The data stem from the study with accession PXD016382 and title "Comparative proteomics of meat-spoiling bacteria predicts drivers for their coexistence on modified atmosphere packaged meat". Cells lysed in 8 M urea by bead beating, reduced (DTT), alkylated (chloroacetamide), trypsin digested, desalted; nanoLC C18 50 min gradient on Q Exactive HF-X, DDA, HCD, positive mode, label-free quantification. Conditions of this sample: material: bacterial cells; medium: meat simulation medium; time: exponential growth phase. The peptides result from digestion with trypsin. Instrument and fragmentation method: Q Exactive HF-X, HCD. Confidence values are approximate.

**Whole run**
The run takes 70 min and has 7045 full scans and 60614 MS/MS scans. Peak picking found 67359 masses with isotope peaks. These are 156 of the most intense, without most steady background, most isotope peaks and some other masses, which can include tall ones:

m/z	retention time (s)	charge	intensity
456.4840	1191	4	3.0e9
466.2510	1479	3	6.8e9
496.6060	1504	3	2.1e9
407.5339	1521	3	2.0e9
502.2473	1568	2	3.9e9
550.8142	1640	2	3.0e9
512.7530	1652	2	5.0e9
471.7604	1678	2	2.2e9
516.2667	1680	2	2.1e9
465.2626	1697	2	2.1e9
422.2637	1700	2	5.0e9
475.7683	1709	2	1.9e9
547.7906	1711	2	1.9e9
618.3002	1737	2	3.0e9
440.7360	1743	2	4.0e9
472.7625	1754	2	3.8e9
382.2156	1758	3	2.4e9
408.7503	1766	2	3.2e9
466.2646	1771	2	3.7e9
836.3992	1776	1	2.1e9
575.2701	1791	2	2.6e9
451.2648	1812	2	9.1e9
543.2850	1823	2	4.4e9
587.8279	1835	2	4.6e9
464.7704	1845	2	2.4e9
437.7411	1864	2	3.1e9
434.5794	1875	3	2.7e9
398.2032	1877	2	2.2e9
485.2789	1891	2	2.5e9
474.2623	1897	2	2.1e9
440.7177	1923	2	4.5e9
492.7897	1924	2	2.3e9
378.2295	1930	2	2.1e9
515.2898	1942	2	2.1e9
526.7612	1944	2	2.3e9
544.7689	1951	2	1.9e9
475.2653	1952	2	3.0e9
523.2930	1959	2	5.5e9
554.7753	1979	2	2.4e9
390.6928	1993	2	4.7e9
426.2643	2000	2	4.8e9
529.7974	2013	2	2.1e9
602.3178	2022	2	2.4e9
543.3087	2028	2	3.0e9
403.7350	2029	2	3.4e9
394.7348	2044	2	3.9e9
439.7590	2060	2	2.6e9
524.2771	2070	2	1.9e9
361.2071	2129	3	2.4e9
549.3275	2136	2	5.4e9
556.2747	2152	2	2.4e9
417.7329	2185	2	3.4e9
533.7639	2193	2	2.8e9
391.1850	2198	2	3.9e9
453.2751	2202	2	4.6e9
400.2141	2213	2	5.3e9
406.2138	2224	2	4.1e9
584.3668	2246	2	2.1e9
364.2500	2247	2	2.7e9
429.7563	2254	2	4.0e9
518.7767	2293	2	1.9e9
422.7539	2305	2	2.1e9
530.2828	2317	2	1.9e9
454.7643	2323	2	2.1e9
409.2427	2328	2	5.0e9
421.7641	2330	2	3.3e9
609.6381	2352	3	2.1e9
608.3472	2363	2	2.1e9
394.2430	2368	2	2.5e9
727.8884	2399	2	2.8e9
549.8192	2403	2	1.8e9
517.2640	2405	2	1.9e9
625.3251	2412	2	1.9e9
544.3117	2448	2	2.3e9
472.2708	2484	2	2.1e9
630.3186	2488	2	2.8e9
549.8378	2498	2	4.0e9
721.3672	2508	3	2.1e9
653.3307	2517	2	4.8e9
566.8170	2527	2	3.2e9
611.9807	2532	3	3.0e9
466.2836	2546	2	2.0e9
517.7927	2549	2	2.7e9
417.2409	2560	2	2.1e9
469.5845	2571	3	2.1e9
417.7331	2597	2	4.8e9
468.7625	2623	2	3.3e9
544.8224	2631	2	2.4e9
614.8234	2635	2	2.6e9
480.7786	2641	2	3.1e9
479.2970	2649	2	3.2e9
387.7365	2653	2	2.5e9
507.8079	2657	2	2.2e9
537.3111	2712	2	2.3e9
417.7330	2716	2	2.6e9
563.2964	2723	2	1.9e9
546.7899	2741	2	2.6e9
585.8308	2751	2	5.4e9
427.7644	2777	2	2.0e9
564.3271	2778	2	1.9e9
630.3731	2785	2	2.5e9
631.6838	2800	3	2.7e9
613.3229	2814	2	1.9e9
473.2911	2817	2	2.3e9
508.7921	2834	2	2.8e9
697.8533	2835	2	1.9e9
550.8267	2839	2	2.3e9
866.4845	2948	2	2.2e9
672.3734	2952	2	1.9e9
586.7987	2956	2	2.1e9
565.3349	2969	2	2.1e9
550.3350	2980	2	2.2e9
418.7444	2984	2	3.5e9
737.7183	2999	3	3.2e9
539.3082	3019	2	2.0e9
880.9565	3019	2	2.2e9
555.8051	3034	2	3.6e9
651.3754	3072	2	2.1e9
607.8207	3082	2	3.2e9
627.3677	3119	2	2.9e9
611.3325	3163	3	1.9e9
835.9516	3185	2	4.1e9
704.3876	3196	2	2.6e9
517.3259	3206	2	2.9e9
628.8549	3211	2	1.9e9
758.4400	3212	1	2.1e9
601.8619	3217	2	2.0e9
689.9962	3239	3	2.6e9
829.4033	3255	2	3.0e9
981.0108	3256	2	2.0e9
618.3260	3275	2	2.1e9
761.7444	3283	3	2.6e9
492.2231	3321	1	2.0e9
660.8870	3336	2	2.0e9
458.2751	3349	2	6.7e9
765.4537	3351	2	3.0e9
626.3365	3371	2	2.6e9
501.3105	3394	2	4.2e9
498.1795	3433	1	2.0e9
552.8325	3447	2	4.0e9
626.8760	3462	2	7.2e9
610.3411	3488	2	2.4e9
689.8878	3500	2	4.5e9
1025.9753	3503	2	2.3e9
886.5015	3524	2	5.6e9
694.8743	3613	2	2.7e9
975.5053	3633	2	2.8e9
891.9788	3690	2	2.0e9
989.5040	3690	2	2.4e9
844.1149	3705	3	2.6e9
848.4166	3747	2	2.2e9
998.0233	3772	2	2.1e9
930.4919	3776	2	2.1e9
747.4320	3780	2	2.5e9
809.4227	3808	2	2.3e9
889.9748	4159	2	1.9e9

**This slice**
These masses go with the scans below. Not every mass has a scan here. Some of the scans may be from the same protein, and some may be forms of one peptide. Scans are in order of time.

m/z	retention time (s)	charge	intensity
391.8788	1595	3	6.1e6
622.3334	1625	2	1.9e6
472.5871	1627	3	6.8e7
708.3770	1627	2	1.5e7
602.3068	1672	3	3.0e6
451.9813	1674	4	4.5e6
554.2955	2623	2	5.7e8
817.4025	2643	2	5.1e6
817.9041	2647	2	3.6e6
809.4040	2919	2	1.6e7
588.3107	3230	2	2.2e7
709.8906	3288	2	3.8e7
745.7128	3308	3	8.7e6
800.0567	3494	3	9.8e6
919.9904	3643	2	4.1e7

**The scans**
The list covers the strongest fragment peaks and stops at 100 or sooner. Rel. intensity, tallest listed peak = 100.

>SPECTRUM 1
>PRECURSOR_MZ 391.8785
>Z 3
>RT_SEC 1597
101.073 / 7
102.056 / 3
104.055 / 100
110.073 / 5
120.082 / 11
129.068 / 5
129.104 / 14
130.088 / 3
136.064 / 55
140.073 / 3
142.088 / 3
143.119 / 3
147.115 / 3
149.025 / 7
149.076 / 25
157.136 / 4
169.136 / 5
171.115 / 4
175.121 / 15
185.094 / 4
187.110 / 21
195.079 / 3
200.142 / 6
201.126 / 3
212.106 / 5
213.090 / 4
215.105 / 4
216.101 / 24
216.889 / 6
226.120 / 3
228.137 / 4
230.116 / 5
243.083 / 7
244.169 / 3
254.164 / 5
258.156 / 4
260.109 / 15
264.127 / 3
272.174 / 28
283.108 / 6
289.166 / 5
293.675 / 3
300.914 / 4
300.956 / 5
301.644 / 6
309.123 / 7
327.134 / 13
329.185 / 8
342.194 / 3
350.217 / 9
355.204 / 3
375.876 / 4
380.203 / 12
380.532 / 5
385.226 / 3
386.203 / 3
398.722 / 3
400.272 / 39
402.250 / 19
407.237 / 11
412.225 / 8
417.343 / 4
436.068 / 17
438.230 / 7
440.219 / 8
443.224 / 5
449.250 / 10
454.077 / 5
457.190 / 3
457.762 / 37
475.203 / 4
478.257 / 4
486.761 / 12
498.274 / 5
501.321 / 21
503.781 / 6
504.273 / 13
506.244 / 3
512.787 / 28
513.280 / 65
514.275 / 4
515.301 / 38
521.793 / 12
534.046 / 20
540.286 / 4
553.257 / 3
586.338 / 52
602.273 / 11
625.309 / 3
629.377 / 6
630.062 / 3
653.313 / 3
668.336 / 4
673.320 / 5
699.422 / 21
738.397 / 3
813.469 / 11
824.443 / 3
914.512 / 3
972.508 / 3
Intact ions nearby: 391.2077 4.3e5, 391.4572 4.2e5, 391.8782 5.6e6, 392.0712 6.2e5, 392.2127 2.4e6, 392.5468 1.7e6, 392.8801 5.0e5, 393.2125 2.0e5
Likeliest peptide: MQTNLADKPR - 99%
Annotation: 104.055 [imm M] | 513.280 [y9-NH3++] | 586.338 [y5] | 400.272 [y3] | 515.301 [y4] | 457.762 [y8++] | 512.787 [y9-H2O++] | 272.174 [y2] | 216.101 [int(TN)] | 699.422 [y6] | 260.109 [b2] | 175.121 [y1] | 521.793 [y9++] | 407.237 [y7++] | 813.469 [y7] | 449.250 [y8-NH3++] | 350.217 [y6++] | 329.185 [int(TNL)] | 412.225 [int(ADKP)] | 243.083 [b2-NH3] | 101.073 [imm Q] | 200.142 [int(NL-CO)] | 212.106 [int(QT-H2O)] | 230.116 [int(QT)] | 498.274 [y4-NH3] | 258.156 [y4++] | 228.137 [int(NL)] | 475.203 [b4] | 293.675 [y5++] | 398.722 [y7-NH3++] | 914.512 [y8] | 386.203 [precursor-NH3+++] | 457.190 [b4-H2O]
Likely interfering peptide: RPGSM[Oxidation]GAVINR/3 at m/z 391.88, with 254.164 [b2] | 289.166 [y2] | 402.250 [y3] | 501.321 [y4] | 629.377 [y6] | 673.320 [b7]

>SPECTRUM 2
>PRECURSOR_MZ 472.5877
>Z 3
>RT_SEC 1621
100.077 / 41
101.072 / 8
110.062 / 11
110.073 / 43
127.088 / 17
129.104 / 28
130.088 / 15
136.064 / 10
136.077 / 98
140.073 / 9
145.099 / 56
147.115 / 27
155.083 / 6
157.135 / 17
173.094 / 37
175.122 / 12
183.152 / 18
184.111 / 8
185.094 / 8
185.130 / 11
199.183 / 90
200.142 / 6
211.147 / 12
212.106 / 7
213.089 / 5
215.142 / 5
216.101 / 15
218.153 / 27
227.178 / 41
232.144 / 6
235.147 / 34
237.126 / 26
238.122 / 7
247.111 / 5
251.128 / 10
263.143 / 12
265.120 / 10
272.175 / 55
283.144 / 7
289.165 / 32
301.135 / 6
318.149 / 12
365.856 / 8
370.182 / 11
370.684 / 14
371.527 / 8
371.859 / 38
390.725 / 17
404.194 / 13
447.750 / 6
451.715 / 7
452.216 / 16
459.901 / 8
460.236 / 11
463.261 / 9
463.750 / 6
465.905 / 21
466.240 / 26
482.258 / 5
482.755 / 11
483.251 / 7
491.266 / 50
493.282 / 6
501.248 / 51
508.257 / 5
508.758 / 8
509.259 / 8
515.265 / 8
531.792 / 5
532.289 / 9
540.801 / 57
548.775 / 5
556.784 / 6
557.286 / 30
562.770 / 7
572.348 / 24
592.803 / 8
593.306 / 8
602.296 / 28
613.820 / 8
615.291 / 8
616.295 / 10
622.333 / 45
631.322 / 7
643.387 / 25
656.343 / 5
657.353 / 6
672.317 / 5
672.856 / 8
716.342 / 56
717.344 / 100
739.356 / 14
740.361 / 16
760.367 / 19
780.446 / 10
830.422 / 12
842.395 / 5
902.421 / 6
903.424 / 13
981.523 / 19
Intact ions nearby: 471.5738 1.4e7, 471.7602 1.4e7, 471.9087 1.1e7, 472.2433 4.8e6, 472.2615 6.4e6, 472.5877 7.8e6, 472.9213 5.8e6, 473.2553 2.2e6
Likeliest peptide: ATYVSNHATGPVAK - 99%
Annotation: 136.077 [imm Y] | 540.801 [y11++] | 145.099 [a2] | 491.266 [y10++] | 622.333 [y12++] | 110.073 [imm H] | 173.094 [b2] | 129.104 [y1-H2O] | 218.153 [y2] | 147.115 [y1] | 643.387 [y7] | 572.348 [y6] | 981.523 [y10] | 390.725 [y8++] | 130.088 [y1-NH3] | 318.149 [b3-H2O] | 482.755 [y10-NH3++] | 780.446 [y8] | 532.289 [y11-NH3++] | 672.856 [y13++] | 613.820 [y12-NH3++] | 155.083 [b2-H2O] | 447.750 [y9++] | 200.142 [y2-H2O] | 482.258 [y10-H2O++] | 531.792 [y11-H2O++]

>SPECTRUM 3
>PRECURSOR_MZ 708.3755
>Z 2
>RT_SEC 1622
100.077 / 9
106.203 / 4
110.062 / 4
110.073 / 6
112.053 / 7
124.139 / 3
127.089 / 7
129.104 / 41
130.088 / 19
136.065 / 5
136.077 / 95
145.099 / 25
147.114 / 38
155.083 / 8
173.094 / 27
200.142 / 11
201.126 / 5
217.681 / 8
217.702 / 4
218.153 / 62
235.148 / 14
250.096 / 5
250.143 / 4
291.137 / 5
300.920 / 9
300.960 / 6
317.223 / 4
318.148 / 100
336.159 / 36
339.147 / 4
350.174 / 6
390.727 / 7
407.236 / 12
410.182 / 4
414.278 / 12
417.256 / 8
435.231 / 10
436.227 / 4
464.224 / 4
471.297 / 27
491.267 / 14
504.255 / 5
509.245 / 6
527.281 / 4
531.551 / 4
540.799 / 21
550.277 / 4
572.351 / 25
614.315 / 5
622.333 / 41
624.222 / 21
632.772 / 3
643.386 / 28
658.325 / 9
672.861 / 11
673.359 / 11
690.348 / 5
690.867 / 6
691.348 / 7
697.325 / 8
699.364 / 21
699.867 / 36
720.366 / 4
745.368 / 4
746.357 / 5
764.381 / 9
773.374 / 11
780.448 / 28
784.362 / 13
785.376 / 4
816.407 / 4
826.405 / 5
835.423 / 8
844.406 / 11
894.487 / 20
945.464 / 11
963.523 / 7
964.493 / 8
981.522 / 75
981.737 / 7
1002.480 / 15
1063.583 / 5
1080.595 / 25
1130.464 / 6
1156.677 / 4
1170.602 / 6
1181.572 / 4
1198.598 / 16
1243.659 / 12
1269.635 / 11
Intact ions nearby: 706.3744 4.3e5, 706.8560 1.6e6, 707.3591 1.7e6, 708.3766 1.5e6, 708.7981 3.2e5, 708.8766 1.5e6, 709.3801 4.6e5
Same neutral mass as scan 2, at another charge and at about the same time. The peaks in common include scan 2's y7, y8, y8++, y10, y10++, y11++, y12++ and y13++.
Likeliest peptide: ATYVSNHATGPVAK - 99%
Annotation: 318.148 [b3-H2O] | 136.077 [imm Y] | 981.522 [y10] | 218.153 [y2] | 622.333 [y12++] | 129.104 [y1-H2O] | 147.114 [y1] | 336.159 [b3] | 699.867 [precursor-NH3++] | 780.448 [y8] | 643.386 [y7] | 173.094 [b2] | 471.297 [y5] | 572.351 [y6] | 1080.595 [y11] | 145.099 [a2] | 540.799 [y11++] | 699.364 [precursor-H2O++] | 894.487 [y9] | 130.088 [y1-NH3] | 1198.598 [b12] | 1002.480 [b10] | 491.267 [y10++] | 407.236 [a4] | 1243.659 [y12] | 414.278 [y4] | 945.464 [b9] | 673.359 [y13++ iso1] | 773.374 [b7] | 844.406 [b8] | 672.861 [y13++] | 200.142 [y2-H2O] | 1269.635 [b13] | 435.231 [b4] | 964.493 [y10-NH3] | 155.083 [b2-H2O] | 390.727 [y8++] | 963.523 [y10-H2O] | 110.073 [imm H] | 1170.602 [a12] | 350.174 [int(YVS)] | 201.126 [y2-NH3] | 826.405 [b8-H2O] | 504.255 [b5-H2O] | 745.368 [a7] | 1181.572 [b12-NH3] | 816.407 [a8] | 317.223 [y3] | 464.224 [b9-H2O++] | 339.147 [int(SNH)] | 410.182 [int(SNHA)]

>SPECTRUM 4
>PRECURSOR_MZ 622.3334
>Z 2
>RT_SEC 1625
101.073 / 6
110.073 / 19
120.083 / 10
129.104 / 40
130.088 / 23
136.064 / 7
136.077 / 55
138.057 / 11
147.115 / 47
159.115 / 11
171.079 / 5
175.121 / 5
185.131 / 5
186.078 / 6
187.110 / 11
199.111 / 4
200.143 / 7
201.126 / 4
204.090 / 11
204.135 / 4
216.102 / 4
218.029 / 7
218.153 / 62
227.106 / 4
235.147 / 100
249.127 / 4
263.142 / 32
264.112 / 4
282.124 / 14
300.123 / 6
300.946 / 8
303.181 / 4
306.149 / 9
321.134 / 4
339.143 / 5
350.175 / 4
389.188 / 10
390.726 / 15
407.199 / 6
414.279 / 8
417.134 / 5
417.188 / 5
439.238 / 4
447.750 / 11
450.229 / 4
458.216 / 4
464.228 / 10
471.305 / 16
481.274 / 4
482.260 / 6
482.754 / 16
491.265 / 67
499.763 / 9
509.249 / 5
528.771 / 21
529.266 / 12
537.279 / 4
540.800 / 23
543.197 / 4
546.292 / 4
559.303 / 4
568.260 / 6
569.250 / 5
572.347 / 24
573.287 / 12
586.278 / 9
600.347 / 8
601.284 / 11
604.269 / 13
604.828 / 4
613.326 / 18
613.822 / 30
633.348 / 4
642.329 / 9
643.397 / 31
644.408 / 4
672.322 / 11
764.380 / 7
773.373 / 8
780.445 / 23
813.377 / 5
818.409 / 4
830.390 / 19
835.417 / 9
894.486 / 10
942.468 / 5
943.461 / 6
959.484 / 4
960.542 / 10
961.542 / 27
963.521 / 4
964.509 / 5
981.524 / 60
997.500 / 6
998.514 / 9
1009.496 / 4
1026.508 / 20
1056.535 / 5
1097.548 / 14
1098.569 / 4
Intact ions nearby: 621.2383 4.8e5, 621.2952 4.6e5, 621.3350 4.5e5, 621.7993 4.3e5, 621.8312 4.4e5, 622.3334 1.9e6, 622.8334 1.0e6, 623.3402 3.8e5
Against scan 3, this peptide measures about 172.08 Da lighter. Recurring here: that scan's y4, y6, y8, y8++, y9, y10, y10++ and y11++. Shifted by that mass: that scan's b4 to 263.142 (b2 here), b7 to 601.284 (b5 here), b8 to 672.322 (b6 here), b9 to 773.373 (b7 here), b10 to 830.390 (b8 here).
Likeliest peptide: YVSNHATGPVAK - 99%
Annotation: 235.147 [a2] | 491.265 [y10++] | 218.153 [y2] | 981.524 [y10] | 136.077 [imm Y] | 147.115 [y1] | 129.104 [y1-H2O] | 263.142 [b2] | 613.822 [precursor-NH3++] | 572.347 [y6] | 780.445 [y8] | 540.800 [y11++] | 130.088 [y1-NH3] | 1026.508 [b10] | 830.390 [b8] | 110.073 [imm H] | 613.326 [precursor-H2O++] | 482.754 [y10-NH3++] | 390.726 [y8++] | 1097.548 [b11] | 573.287 [a5] | 187.110 [int(VS)] | 447.750 [y9++] | 601.284 [b5] | 672.322 [b6] | 159.115 [int(VS-CO)] | 464.228 [b9++] | 894.486 [y9] | 998.514 [a10] | 773.373 [b7] | 414.279 [y4] | 200.143 [y2-H2O] | 482.260 [y10-H2O++] | 339.143 [int(SNH)] | 201.126 [y2-NH3] | 350.175 [b3] | 321.134 [int(SNH-H2O)] | 963.521 [y10-H2O] | 439.238 [y9-NH3++]

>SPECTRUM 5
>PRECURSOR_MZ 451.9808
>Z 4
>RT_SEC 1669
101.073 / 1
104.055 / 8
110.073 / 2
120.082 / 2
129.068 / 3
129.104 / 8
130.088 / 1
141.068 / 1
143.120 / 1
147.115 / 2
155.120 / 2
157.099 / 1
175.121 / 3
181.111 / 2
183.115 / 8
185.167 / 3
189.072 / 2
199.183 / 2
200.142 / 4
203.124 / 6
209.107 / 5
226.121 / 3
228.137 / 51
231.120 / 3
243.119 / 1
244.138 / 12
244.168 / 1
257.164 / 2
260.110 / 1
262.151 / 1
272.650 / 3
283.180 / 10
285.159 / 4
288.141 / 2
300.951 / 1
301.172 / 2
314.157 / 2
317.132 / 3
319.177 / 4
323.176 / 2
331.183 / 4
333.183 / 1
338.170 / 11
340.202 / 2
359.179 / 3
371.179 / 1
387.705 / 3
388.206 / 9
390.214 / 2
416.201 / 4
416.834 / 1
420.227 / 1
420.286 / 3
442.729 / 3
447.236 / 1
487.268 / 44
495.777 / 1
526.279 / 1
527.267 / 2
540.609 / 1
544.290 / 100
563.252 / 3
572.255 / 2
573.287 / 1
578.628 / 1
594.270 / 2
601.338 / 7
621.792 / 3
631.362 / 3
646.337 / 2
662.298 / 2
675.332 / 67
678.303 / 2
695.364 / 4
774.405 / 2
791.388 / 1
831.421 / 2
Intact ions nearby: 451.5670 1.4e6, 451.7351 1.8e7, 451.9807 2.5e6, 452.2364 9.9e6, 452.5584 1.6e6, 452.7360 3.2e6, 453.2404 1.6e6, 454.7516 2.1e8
Likeliest peptide: ANDKEEQFNKPEVTR - 90%
Annotation: 487.268 [y8-NH3++] | 601.338 [y5] | 175.121 [y1] | 120.082 [imm F] | 594.270 [b10-NH3++] | 301.172 [y5++] | 101.073 [imm Q] | 578.628 [y14+++] | 495.777 [y8++] | 540.609 [y13+++]

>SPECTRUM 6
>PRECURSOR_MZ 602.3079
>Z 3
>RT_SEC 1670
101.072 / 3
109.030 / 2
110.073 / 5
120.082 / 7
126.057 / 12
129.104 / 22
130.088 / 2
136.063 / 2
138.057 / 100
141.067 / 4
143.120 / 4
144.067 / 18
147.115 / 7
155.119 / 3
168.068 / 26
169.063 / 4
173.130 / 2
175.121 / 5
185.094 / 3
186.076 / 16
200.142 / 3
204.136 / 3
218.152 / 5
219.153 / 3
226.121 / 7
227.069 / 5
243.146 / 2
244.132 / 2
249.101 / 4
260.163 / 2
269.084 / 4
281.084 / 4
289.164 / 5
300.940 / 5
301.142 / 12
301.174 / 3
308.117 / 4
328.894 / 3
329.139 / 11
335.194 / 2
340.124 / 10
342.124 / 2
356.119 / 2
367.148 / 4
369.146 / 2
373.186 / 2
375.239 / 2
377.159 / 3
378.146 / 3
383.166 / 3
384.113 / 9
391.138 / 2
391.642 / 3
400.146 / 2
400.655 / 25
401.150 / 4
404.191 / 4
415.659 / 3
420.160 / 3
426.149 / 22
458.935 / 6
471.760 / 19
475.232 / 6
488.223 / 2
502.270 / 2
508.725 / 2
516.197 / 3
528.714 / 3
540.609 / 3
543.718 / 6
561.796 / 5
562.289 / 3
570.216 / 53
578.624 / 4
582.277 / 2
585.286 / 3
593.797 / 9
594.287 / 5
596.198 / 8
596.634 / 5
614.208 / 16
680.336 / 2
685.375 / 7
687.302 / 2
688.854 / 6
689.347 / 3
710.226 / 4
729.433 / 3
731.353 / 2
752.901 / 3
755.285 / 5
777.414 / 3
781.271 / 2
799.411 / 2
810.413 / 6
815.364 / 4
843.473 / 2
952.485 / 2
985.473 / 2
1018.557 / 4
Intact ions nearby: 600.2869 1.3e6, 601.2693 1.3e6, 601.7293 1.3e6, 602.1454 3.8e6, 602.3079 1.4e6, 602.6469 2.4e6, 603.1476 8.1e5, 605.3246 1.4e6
The same neutral mass as scan 5, in a different charge state and at about the same time. Recurring here: that scan's y1, y5++, y13+++ and y14+++.
Likeliest peptide: ANDKEEQFNKPEVTR - 90%
Annotation: 120.082 [imm F] | 688.854 [y11++] | 810.413 [y13++] | 596.634 [precursor-NH3+++] | 175.121 [y1] | 169.063 [b2-NH3] | 578.624 [y14+++] | 815.364 [b7] | 729.433 [y6] | 301.174 [y5++] | 752.901 [y12++] | 101.072 [imm Q] | 540.609 [y13+++] | 843.473 [y7] | 680.336 [y11-NH3++] | 244.132 [y4-NH3++] | 375.239 [y3] | 502.270 [y12+++] | 687.302 [b6]

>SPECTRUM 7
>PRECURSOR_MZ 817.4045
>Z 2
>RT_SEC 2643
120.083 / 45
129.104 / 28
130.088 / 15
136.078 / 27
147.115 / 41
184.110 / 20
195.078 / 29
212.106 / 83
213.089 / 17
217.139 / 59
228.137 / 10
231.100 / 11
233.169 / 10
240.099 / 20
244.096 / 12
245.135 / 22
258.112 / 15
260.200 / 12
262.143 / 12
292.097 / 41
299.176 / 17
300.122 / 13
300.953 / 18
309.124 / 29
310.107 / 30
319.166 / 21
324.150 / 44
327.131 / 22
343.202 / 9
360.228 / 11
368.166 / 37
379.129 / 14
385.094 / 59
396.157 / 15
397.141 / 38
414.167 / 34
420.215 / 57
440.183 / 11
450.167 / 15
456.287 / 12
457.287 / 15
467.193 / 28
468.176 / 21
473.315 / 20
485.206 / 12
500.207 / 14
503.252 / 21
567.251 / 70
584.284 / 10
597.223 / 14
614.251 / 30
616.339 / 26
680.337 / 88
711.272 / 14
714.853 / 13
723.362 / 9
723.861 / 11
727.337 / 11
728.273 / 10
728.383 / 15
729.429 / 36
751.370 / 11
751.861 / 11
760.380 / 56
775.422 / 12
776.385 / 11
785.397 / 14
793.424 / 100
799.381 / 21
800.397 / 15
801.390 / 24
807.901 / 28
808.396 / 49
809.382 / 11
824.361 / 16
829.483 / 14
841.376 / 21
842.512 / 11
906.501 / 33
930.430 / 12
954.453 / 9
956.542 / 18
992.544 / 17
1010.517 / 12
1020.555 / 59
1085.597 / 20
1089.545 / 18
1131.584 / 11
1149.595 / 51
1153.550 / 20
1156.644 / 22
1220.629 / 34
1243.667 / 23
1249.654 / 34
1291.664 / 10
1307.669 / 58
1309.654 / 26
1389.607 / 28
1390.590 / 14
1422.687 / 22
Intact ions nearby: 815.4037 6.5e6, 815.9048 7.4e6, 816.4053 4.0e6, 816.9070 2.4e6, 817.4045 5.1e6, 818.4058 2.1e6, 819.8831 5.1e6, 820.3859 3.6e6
Likeliest peptide: NPDSAENIIIM[Oxidation]TGDK - 99%
Annotation: 793.424 [y7] | 680.337 [y6] | 212.106 [b2] | 567.251 [y5] | 1020.555 [y9] | 1307.669 [y12] | 420.215 [y4] | 760.380 [y14++] | 1149.595 [y10] | 808.396 [precursor-H2O++] | 147.115 [y1] | 397.141 [b4-NH3] | 414.167 [b4] | 1220.629 [y11] | 906.501 [y8] | 614.251 [b6] | 310.107 [b3-NH3] | 309.124 [b3-H2O] | 195.078 [b2-NH3] | 467.193 [b5-H2O] | 129.104 [y1-H2O] | 616.339 [y6-CH4SO] | 1243.667 [y12-CH4SO] | 327.131 [b3] | 1422.687 [y13] | 468.176 [b5-NH3] | 503.252 [y5-CH4SO] | 841.376 [b8] | 319.166 [y3] | 1085.597 [y10-CH4SO] | 184.110 [a2] | 213.089 [int(PD)] | 396.157 [b4-H2O] | 130.088 [y1-NH3] | 728.383 [y14-CH4SO++] | 711.272 [b7-NH3] | 597.223 [b6-NH3] | 500.207 [int(PDSAE)] | 785.397 [precursor-CH4SO++] | 300.122 [int(PDS)] | 244.096 [int(EN)] | 262.143 [y2] | 485.206 [b5] | 1131.584 [y10-H2O] | 751.861 [y14-NH3++] | 842.512 [y8-CH4SO] | 751.370 [y14-H2O++] | 228.137 [int(NI)]

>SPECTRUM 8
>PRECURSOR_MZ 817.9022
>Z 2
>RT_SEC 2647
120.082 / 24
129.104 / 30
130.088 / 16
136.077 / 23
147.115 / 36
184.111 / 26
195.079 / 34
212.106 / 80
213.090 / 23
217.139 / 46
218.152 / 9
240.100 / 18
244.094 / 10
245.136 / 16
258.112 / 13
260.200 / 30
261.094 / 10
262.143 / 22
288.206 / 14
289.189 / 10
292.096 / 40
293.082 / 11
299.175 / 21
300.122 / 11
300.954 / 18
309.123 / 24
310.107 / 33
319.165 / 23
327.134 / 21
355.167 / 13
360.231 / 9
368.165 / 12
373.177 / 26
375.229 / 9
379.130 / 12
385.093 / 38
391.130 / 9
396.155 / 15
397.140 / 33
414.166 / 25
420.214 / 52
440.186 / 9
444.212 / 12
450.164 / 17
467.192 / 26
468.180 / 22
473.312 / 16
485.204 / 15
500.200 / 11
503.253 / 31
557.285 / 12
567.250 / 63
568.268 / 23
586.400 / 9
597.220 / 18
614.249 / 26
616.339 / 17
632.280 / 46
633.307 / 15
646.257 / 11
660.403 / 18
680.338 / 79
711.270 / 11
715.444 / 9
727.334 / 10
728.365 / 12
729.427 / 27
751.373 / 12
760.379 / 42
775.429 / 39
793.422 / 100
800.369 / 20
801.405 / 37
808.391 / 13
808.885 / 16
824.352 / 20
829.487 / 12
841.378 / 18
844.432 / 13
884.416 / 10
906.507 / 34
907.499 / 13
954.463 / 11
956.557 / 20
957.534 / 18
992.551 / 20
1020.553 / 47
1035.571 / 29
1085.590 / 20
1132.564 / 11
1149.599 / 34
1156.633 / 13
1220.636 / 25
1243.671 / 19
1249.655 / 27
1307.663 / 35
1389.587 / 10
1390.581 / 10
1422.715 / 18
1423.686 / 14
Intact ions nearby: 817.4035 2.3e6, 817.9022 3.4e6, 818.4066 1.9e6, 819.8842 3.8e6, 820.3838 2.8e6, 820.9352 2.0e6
Likeliest peptide: NPDSAENIIIM[Oxidation]TGDK picked at isotope +1 - 99%
Annotation: 793.422 [y7] | 212.106 [b2] | 680.338 [y6] | 567.250 [y5] | 420.214 [y4] | 1020.553 [y9] | 760.379 [y14++] | 147.115 [y1] | 1307.663 [y12] | 906.507 [y8] | 1149.599 [y10] | 195.079 [b2-NH3] | 397.140 [b4-NH3] | 310.107 [b3-NH3] | 503.253 [y5-CH4SO] | 129.104 [y1-H2O] | 729.427 [y7-CH4SO] | 614.249 [b6] | 467.192 [b5-H2O] | 184.111 [a2] | 414.166 [b4] | 1220.636 [y11] | 309.123 [b3-H2O] | 213.090 [int(PD)] | 319.165 [y3] | 468.180 [b5-NH3] | 262.143 [y2] | 327.134 [b3] | 824.352 [b8-NH3] | 956.557 [y9-CH4SO] | 1085.590 [y10-CH4SO] | 1243.671 [y12-CH4SO] | 841.378 [b8] | 597.220 [b6-NH3] | 616.339 [y6-CH4SO] | 808.885 [precursor-NH3++] | 130.088 [y1-NH3] | 396.155 [b4-H2O] | 485.204 [b5] | 1423.686 [b14-CH4SO] | 1156.633 [y11-CH4SO] | 808.391 [precursor-H2O++] | 751.373 [y14-H2O++] | 954.463 [b9] | 1132.564 [y10-NH3] | 300.122 [int(PDS)] | 711.270 [b7-NH3] | 244.094 [int(EN)]

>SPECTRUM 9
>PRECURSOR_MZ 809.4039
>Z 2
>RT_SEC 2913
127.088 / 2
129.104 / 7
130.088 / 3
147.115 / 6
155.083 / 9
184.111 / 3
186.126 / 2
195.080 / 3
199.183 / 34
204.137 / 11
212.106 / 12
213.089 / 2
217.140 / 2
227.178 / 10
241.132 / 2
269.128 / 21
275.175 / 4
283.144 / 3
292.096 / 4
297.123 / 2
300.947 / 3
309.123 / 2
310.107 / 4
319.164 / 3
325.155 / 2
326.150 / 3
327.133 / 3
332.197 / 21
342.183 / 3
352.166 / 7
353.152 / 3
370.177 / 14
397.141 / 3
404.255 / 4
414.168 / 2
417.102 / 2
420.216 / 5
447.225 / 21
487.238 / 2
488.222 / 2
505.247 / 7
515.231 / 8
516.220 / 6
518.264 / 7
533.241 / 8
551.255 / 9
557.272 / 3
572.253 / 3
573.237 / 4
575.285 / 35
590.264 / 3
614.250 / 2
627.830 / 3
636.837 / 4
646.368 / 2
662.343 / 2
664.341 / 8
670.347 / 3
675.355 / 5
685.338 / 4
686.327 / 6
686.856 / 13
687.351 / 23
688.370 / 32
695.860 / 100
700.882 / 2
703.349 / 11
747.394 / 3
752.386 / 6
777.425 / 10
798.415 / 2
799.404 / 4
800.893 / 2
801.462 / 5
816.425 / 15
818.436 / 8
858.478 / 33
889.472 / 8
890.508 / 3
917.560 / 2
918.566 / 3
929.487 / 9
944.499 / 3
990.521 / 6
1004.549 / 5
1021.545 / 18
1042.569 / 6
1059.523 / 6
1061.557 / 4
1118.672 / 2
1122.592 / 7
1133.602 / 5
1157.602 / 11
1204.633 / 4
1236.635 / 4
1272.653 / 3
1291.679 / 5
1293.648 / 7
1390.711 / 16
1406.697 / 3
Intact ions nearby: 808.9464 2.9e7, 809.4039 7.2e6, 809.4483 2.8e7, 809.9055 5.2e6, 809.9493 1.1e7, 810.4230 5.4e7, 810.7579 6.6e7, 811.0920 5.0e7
Against scan 7, the neutral mass is about 16.00 Da lighter. The peaks in common include that scan's b2, b3, b4, b6, y1, y3 and y4. Moved by the same mass: that scan's y5 to 551.255, y6 to 664.341, y7 to 777.425, y8 to 890.508, y9 to 1004.549.
Likeliest peptide: NPDSAENIIIMTGDK - 90%
Annotation: 212.106 [b2] | 777.425 [y7] | 551.255 [y5] | 664.341 [y6] | 533.241 [y5-H2O] | 129.104 [y1-H2O] | 752.386 [y14++] | 147.115 [y1] | 420.216 [y4] | 1133.602 [y10] | 1291.679 [y12] | 1004.549 [y9] | 1204.633 [y11] | 310.107 [b3-NH3] | 327.133 [b3] | 319.164 [y3] | 195.080 [b2-NH3] | 184.111 [a2] | 890.508 [y8] | 397.141 [b4-NH3] | 1406.697 [y13] | 130.088 [y1-NH3] | 309.123 [b3-H2O] | 800.893 [precursor-NH3++] | 414.168 [b4] | 614.250 [b6]

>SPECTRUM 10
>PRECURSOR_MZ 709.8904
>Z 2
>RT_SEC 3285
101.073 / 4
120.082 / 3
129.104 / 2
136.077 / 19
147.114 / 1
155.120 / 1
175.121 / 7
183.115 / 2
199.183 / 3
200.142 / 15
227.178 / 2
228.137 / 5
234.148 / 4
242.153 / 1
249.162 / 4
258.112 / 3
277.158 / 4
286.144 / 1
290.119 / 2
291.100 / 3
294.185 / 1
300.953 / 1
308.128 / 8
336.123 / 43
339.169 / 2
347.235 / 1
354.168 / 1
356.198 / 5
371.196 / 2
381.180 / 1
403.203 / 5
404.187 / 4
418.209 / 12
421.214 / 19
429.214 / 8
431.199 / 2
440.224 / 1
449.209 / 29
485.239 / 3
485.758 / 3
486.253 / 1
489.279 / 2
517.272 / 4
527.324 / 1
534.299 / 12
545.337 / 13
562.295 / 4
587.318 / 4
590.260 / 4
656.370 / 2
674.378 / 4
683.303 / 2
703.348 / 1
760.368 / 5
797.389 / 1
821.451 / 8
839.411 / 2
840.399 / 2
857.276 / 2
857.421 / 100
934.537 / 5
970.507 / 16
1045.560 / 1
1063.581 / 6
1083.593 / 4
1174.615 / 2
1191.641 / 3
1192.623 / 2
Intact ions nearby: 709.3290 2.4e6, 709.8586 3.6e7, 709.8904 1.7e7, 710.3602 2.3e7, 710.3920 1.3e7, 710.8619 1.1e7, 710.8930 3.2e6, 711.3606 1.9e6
Likeliest peptide: NLQELFEPTISK - 99%
Annotation: 857.421 [b7-NH3] | 200.142 [a2] | 545.337 [y5] | 821.451 [y7] | 1063.581 [y9] | 934.537 [y8] | 228.137 [b2] | 356.198 [b3] | 101.073 [imm Q] | 587.318 [y10-H2O++] | 234.148 [y2] | 674.378 [y6] | 1191.641 [y10] | 120.082 [imm F] | 485.239 [b4] | 656.370 [y6-H2O] | 1174.615 [y10-NH3] | 339.169 [b3-NH3] | 129.104 [y1-H2O] | 147.114 [y1] | 347.235 [y3] | 527.324 [y5-H2O]

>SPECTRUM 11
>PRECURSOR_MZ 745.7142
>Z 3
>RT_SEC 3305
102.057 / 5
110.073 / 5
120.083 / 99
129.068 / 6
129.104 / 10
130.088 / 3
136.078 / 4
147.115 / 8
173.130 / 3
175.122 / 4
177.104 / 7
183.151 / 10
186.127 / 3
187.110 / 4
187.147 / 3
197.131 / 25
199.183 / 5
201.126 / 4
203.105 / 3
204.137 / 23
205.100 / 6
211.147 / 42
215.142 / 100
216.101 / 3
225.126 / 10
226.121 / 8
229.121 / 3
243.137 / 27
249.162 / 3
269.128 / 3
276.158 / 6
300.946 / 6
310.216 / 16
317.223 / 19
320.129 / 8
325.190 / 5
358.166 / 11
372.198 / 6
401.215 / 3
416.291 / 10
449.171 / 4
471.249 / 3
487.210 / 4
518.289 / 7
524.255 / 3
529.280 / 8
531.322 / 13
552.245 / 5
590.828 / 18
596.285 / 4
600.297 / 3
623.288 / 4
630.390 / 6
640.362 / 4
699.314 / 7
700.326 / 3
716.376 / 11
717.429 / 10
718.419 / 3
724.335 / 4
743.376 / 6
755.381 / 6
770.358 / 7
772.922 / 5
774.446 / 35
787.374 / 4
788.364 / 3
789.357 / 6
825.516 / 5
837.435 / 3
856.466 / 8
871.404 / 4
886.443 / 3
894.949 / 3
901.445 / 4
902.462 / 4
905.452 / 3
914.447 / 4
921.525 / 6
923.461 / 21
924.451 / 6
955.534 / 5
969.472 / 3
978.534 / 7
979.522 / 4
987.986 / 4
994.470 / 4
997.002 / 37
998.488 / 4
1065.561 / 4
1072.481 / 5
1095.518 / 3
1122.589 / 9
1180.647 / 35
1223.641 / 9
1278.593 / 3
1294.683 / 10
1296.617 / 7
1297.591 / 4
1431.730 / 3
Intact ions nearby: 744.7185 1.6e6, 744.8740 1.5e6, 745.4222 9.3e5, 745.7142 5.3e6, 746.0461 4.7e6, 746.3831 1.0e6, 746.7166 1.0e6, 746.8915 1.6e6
Likeliest peptide: EIFGDELHATGSGFGSVDVLGK - 99%
Annotation: 215.142 [a2] | 120.083 [imm F] | 997.002 [y20++] | 774.446 [y8] | 243.137 [b2] | 204.137 [y2] | 923.461 [y19++] | 317.223 [y3] | 531.322 [y5] | 716.376 [y15++] | 358.166 [int(DEL)] | 717.429 [y7] | 225.126 [b2-H2O] | 416.291 [y4] | 1294.683 [y14] | 129.104 [y1-H2O] | 1122.589 [y12] | 1223.641 [y13] | 320.129 [int(FGD)] | 147.115 [y1] | 177.104 [int(FG-CO)] | 978.534 [y10] | 1296.617 [b13-H2O] | 630.390 [y6] | 372.198 [b3-H2O] | 205.100 [int(FG)] | 921.525 [y9] | 110.073 [imm H] | 102.057 [a1] | 772.922 [y16++] | 914.447 [y19-H2O++] | 994.470 [b9-H2O] | 187.110 [y2-NH3] | 1065.561 [y11] | 449.171 [int(FGDE)] | 987.986 [y20-H2O++] | 837.435 [y17++] | 894.949 [y18++] | 886.443 [y18-NH3++] | 1431.730 [y15] | 186.127 [y2-H2O] | 1095.518 [b10-H2O] | 130.088 [y1-NH3]

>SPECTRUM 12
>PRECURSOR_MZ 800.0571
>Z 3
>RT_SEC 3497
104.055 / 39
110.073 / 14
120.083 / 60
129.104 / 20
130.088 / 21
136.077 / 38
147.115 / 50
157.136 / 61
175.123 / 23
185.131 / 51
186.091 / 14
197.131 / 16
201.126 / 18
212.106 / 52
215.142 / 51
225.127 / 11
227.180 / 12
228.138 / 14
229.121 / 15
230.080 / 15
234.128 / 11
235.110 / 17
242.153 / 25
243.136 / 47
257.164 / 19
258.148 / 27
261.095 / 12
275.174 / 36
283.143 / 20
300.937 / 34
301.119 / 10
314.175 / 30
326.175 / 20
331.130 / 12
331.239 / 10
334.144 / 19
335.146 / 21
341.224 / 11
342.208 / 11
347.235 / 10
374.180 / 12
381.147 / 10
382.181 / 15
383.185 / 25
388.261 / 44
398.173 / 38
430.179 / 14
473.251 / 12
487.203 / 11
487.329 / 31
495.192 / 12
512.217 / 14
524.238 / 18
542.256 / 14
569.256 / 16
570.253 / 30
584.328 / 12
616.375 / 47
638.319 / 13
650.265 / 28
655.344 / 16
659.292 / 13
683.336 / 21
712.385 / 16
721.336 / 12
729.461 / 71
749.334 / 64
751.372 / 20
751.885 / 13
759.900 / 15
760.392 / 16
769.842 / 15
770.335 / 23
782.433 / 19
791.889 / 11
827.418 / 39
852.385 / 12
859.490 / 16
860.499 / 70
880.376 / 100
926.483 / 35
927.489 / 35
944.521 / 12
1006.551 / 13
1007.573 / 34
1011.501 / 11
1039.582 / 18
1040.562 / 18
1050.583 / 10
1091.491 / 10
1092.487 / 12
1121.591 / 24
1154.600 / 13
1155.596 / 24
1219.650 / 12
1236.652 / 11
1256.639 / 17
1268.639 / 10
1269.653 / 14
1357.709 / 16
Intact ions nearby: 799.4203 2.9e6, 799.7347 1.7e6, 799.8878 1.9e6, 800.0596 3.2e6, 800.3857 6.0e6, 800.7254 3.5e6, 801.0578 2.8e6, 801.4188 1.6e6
Likeliest peptide: YEHGYVMPNADNFMLEVIQK - 99%
Annotation: 880.376 [b7] | 729.461 [y6] | 860.499 [y7] | 749.334 [b6] | 120.083 [imm F] | 147.115 [y1] | 616.375 [y5] | 388.261 [y3] | 104.055 [imm M] | 398.173 [int(PNAD)] | 136.077 [imm Y] | 275.174 [y2] | 1007.573 [y8] | 487.329 [y4] | 650.265 [b5] | 258.148 [y2-NH3] | 130.088 [y1-NH3] | 129.104 [y1-H2O] | 751.372 [y13-NH3++] | 283.143 [int(PNA)] | 257.164 [y2-H2O] | 769.842 [b13++] | 759.900 [y13++] | 512.217 [int(PNADN)] | 110.073 [imm H] | 430.179 [b3] | 852.385 [a7] | 473.251 [int(MLEV)] | 721.336 [a6] | 1092.487 [b9 iso1] | 374.180 [int(MLE)] | 342.208 [int(LEV)] | 487.203 [b4] | 341.224 [int(VIQ)] | 1236.652 [y10] | 1091.491 [b9] | 301.119 [int(NAD)]
Likely interfering peptide: ELTTDLVDQYFVR/2 at m/z 799.92, with 175.123 [y1] | 243.136 [b2] | 584.328 [y4] | 712.385 [y5] | 827.418 [y6] | 926.483 [y7] | 1154.600 [y9]

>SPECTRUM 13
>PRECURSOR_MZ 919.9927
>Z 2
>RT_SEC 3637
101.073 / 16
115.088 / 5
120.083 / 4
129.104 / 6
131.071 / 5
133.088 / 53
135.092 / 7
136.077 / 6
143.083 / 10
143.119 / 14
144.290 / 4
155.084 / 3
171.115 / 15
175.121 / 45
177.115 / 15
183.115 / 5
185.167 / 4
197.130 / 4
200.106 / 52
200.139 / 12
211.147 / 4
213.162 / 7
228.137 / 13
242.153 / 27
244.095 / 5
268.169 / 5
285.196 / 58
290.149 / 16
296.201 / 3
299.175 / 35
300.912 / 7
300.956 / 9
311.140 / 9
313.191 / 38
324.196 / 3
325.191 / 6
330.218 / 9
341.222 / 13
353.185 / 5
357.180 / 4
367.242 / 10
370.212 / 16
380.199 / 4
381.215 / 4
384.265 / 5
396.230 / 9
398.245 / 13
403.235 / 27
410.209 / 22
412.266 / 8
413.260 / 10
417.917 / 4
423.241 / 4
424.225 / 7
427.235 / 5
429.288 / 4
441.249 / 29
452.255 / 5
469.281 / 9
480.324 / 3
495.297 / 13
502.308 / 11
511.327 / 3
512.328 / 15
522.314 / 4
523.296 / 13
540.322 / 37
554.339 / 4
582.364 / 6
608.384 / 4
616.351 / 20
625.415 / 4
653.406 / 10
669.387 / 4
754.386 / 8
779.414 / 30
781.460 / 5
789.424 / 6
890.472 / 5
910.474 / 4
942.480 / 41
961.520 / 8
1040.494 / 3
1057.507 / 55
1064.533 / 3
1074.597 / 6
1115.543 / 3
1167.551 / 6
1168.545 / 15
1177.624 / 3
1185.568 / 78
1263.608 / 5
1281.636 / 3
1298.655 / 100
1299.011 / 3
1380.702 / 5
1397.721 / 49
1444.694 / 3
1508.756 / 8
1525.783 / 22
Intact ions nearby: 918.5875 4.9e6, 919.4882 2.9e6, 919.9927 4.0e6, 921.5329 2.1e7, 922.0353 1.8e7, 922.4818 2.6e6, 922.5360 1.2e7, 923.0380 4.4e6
Likeliest peptide: AAGLQVLQDYYNVLDR picked at isotope +1 - 99%
Annotation: 1298.655 [y10] | 1185.568 [y9] | 285.196 [a4] | 1057.507 [y8] | 200.106 [b3] | 1397.721 [y11] | 175.121 [y1] | 942.480 [y7] | 313.191 [b4] | 540.322 [b6] | 299.175 [int(GLQ)] | 779.414 [y6] | 441.249 [b5] | 242.153 [int(LQ)] | 403.235 [y3] | 1525.783 [y12] | 616.351 [y5] | 370.212 [int(AGLQ)] | 101.073 [imm Q] | 290.149 [y2] | 1168.545 [y9-NH3] | 512.328 [a6] | 171.115 [int(GL)] | 143.119 [int(GL-CO)] | 523.296 [b6-NH3] | 228.137 [int(QV)] | 398.245 [int(GLQV)] | 341.222 [int(LQV)] | 502.308 [y4] | 143.083 [b2] | 653.406 [b7] | 469.281 [int(QVLQ)] | 754.386 [y12-H2O++] | 1508.756 [y12-NH3] | 424.225 [b5-NH3] | 213.162 [int(VL)] | 136.077 [imm Y] | 1167.551 [y9-H2O] | 1380.702 [y11-NH3] | 244.095 [int(QD)] | 781.460 [b8] | 115.088 [a2] | 357.180 [int(LQD)] | 185.167 [int(VL-CO)] | 423.241 [b5-H2O] | 625.415 [a7] | 522.314 [b6-H2O] | 910.474 [precursor-H2O++] | 1281.636 [y10-NH3]

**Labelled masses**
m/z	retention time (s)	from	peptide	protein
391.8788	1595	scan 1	MQTNLADKPR	Permease of the major facilitator superfamily (A0ABM9V7V6)
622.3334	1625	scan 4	YVSNHATGPVAK	HAD-IIB family hydrolase (A0A9Q3SW56)
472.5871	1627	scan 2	ATYVSNHATGPVAK	HAD-IIB family hydrolase (A0A9Q3SW56)
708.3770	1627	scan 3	ATYVSNHATGPVAK	HAD-IIB family hydrolase (A0A9Q3SW56)
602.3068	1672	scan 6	ANDKEEQFNKPEVTR	Permease of the major facilitator superfamily (A0ABM9V7V6)
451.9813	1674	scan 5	ANDKEEQFNKPEVTR	Permease of the major facilitator superfamily (A0ABM9V7V6)
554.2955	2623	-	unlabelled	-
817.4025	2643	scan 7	NPDSAENIIIM[Oxidation]TGDK	HAD-IIB family hydrolase (A0A9Q3SW56)
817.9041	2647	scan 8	NPDSAENIIIM[Oxidation]TGDK picked at isotope +1	HAD-IIB family hydrolase (A0A9Q3SW56)
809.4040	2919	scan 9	NPDSAENIIIMTGDK	HAD-IIB family hydrolase (A0A9Q3SW56)
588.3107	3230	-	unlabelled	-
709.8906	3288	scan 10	NLQELFEPTISK	HAD-IIB family hydrolase (A0A9Q3SW56)
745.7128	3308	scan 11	EIFGDELHATGSGFGSVDVLGK	HAD-IIB family hydrolase (A0A9Q3SW56)
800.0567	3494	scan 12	YEHGYVMPNADNFMLEVIQK	HAD-IIB family hydrolase (A0A9Q3SW56)
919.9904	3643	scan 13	AAGLQVLQDYYNVLDR picked at isotope +1	HAD-IIB family hydrolase (A0A9Q3SW56)

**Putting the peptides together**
- Scans 1, 5 and 6: 2 peptides of Permease of the major facilitator superfamily (C122C_1701, A0ABM9V7V6). These scans cover residues 1-10 and 200-214 of its 406 residues.
- Scans 2, 3, 4, 7, 8, 9, 10, 11, 12 and 13: 7 peptides of HAD-IIB family hydrolase (C122C_1471, A0A9Q3SW56). These scans cover residues 50-61, 102-130, 173-194, 199-214 and 232-251 of its 272 residues.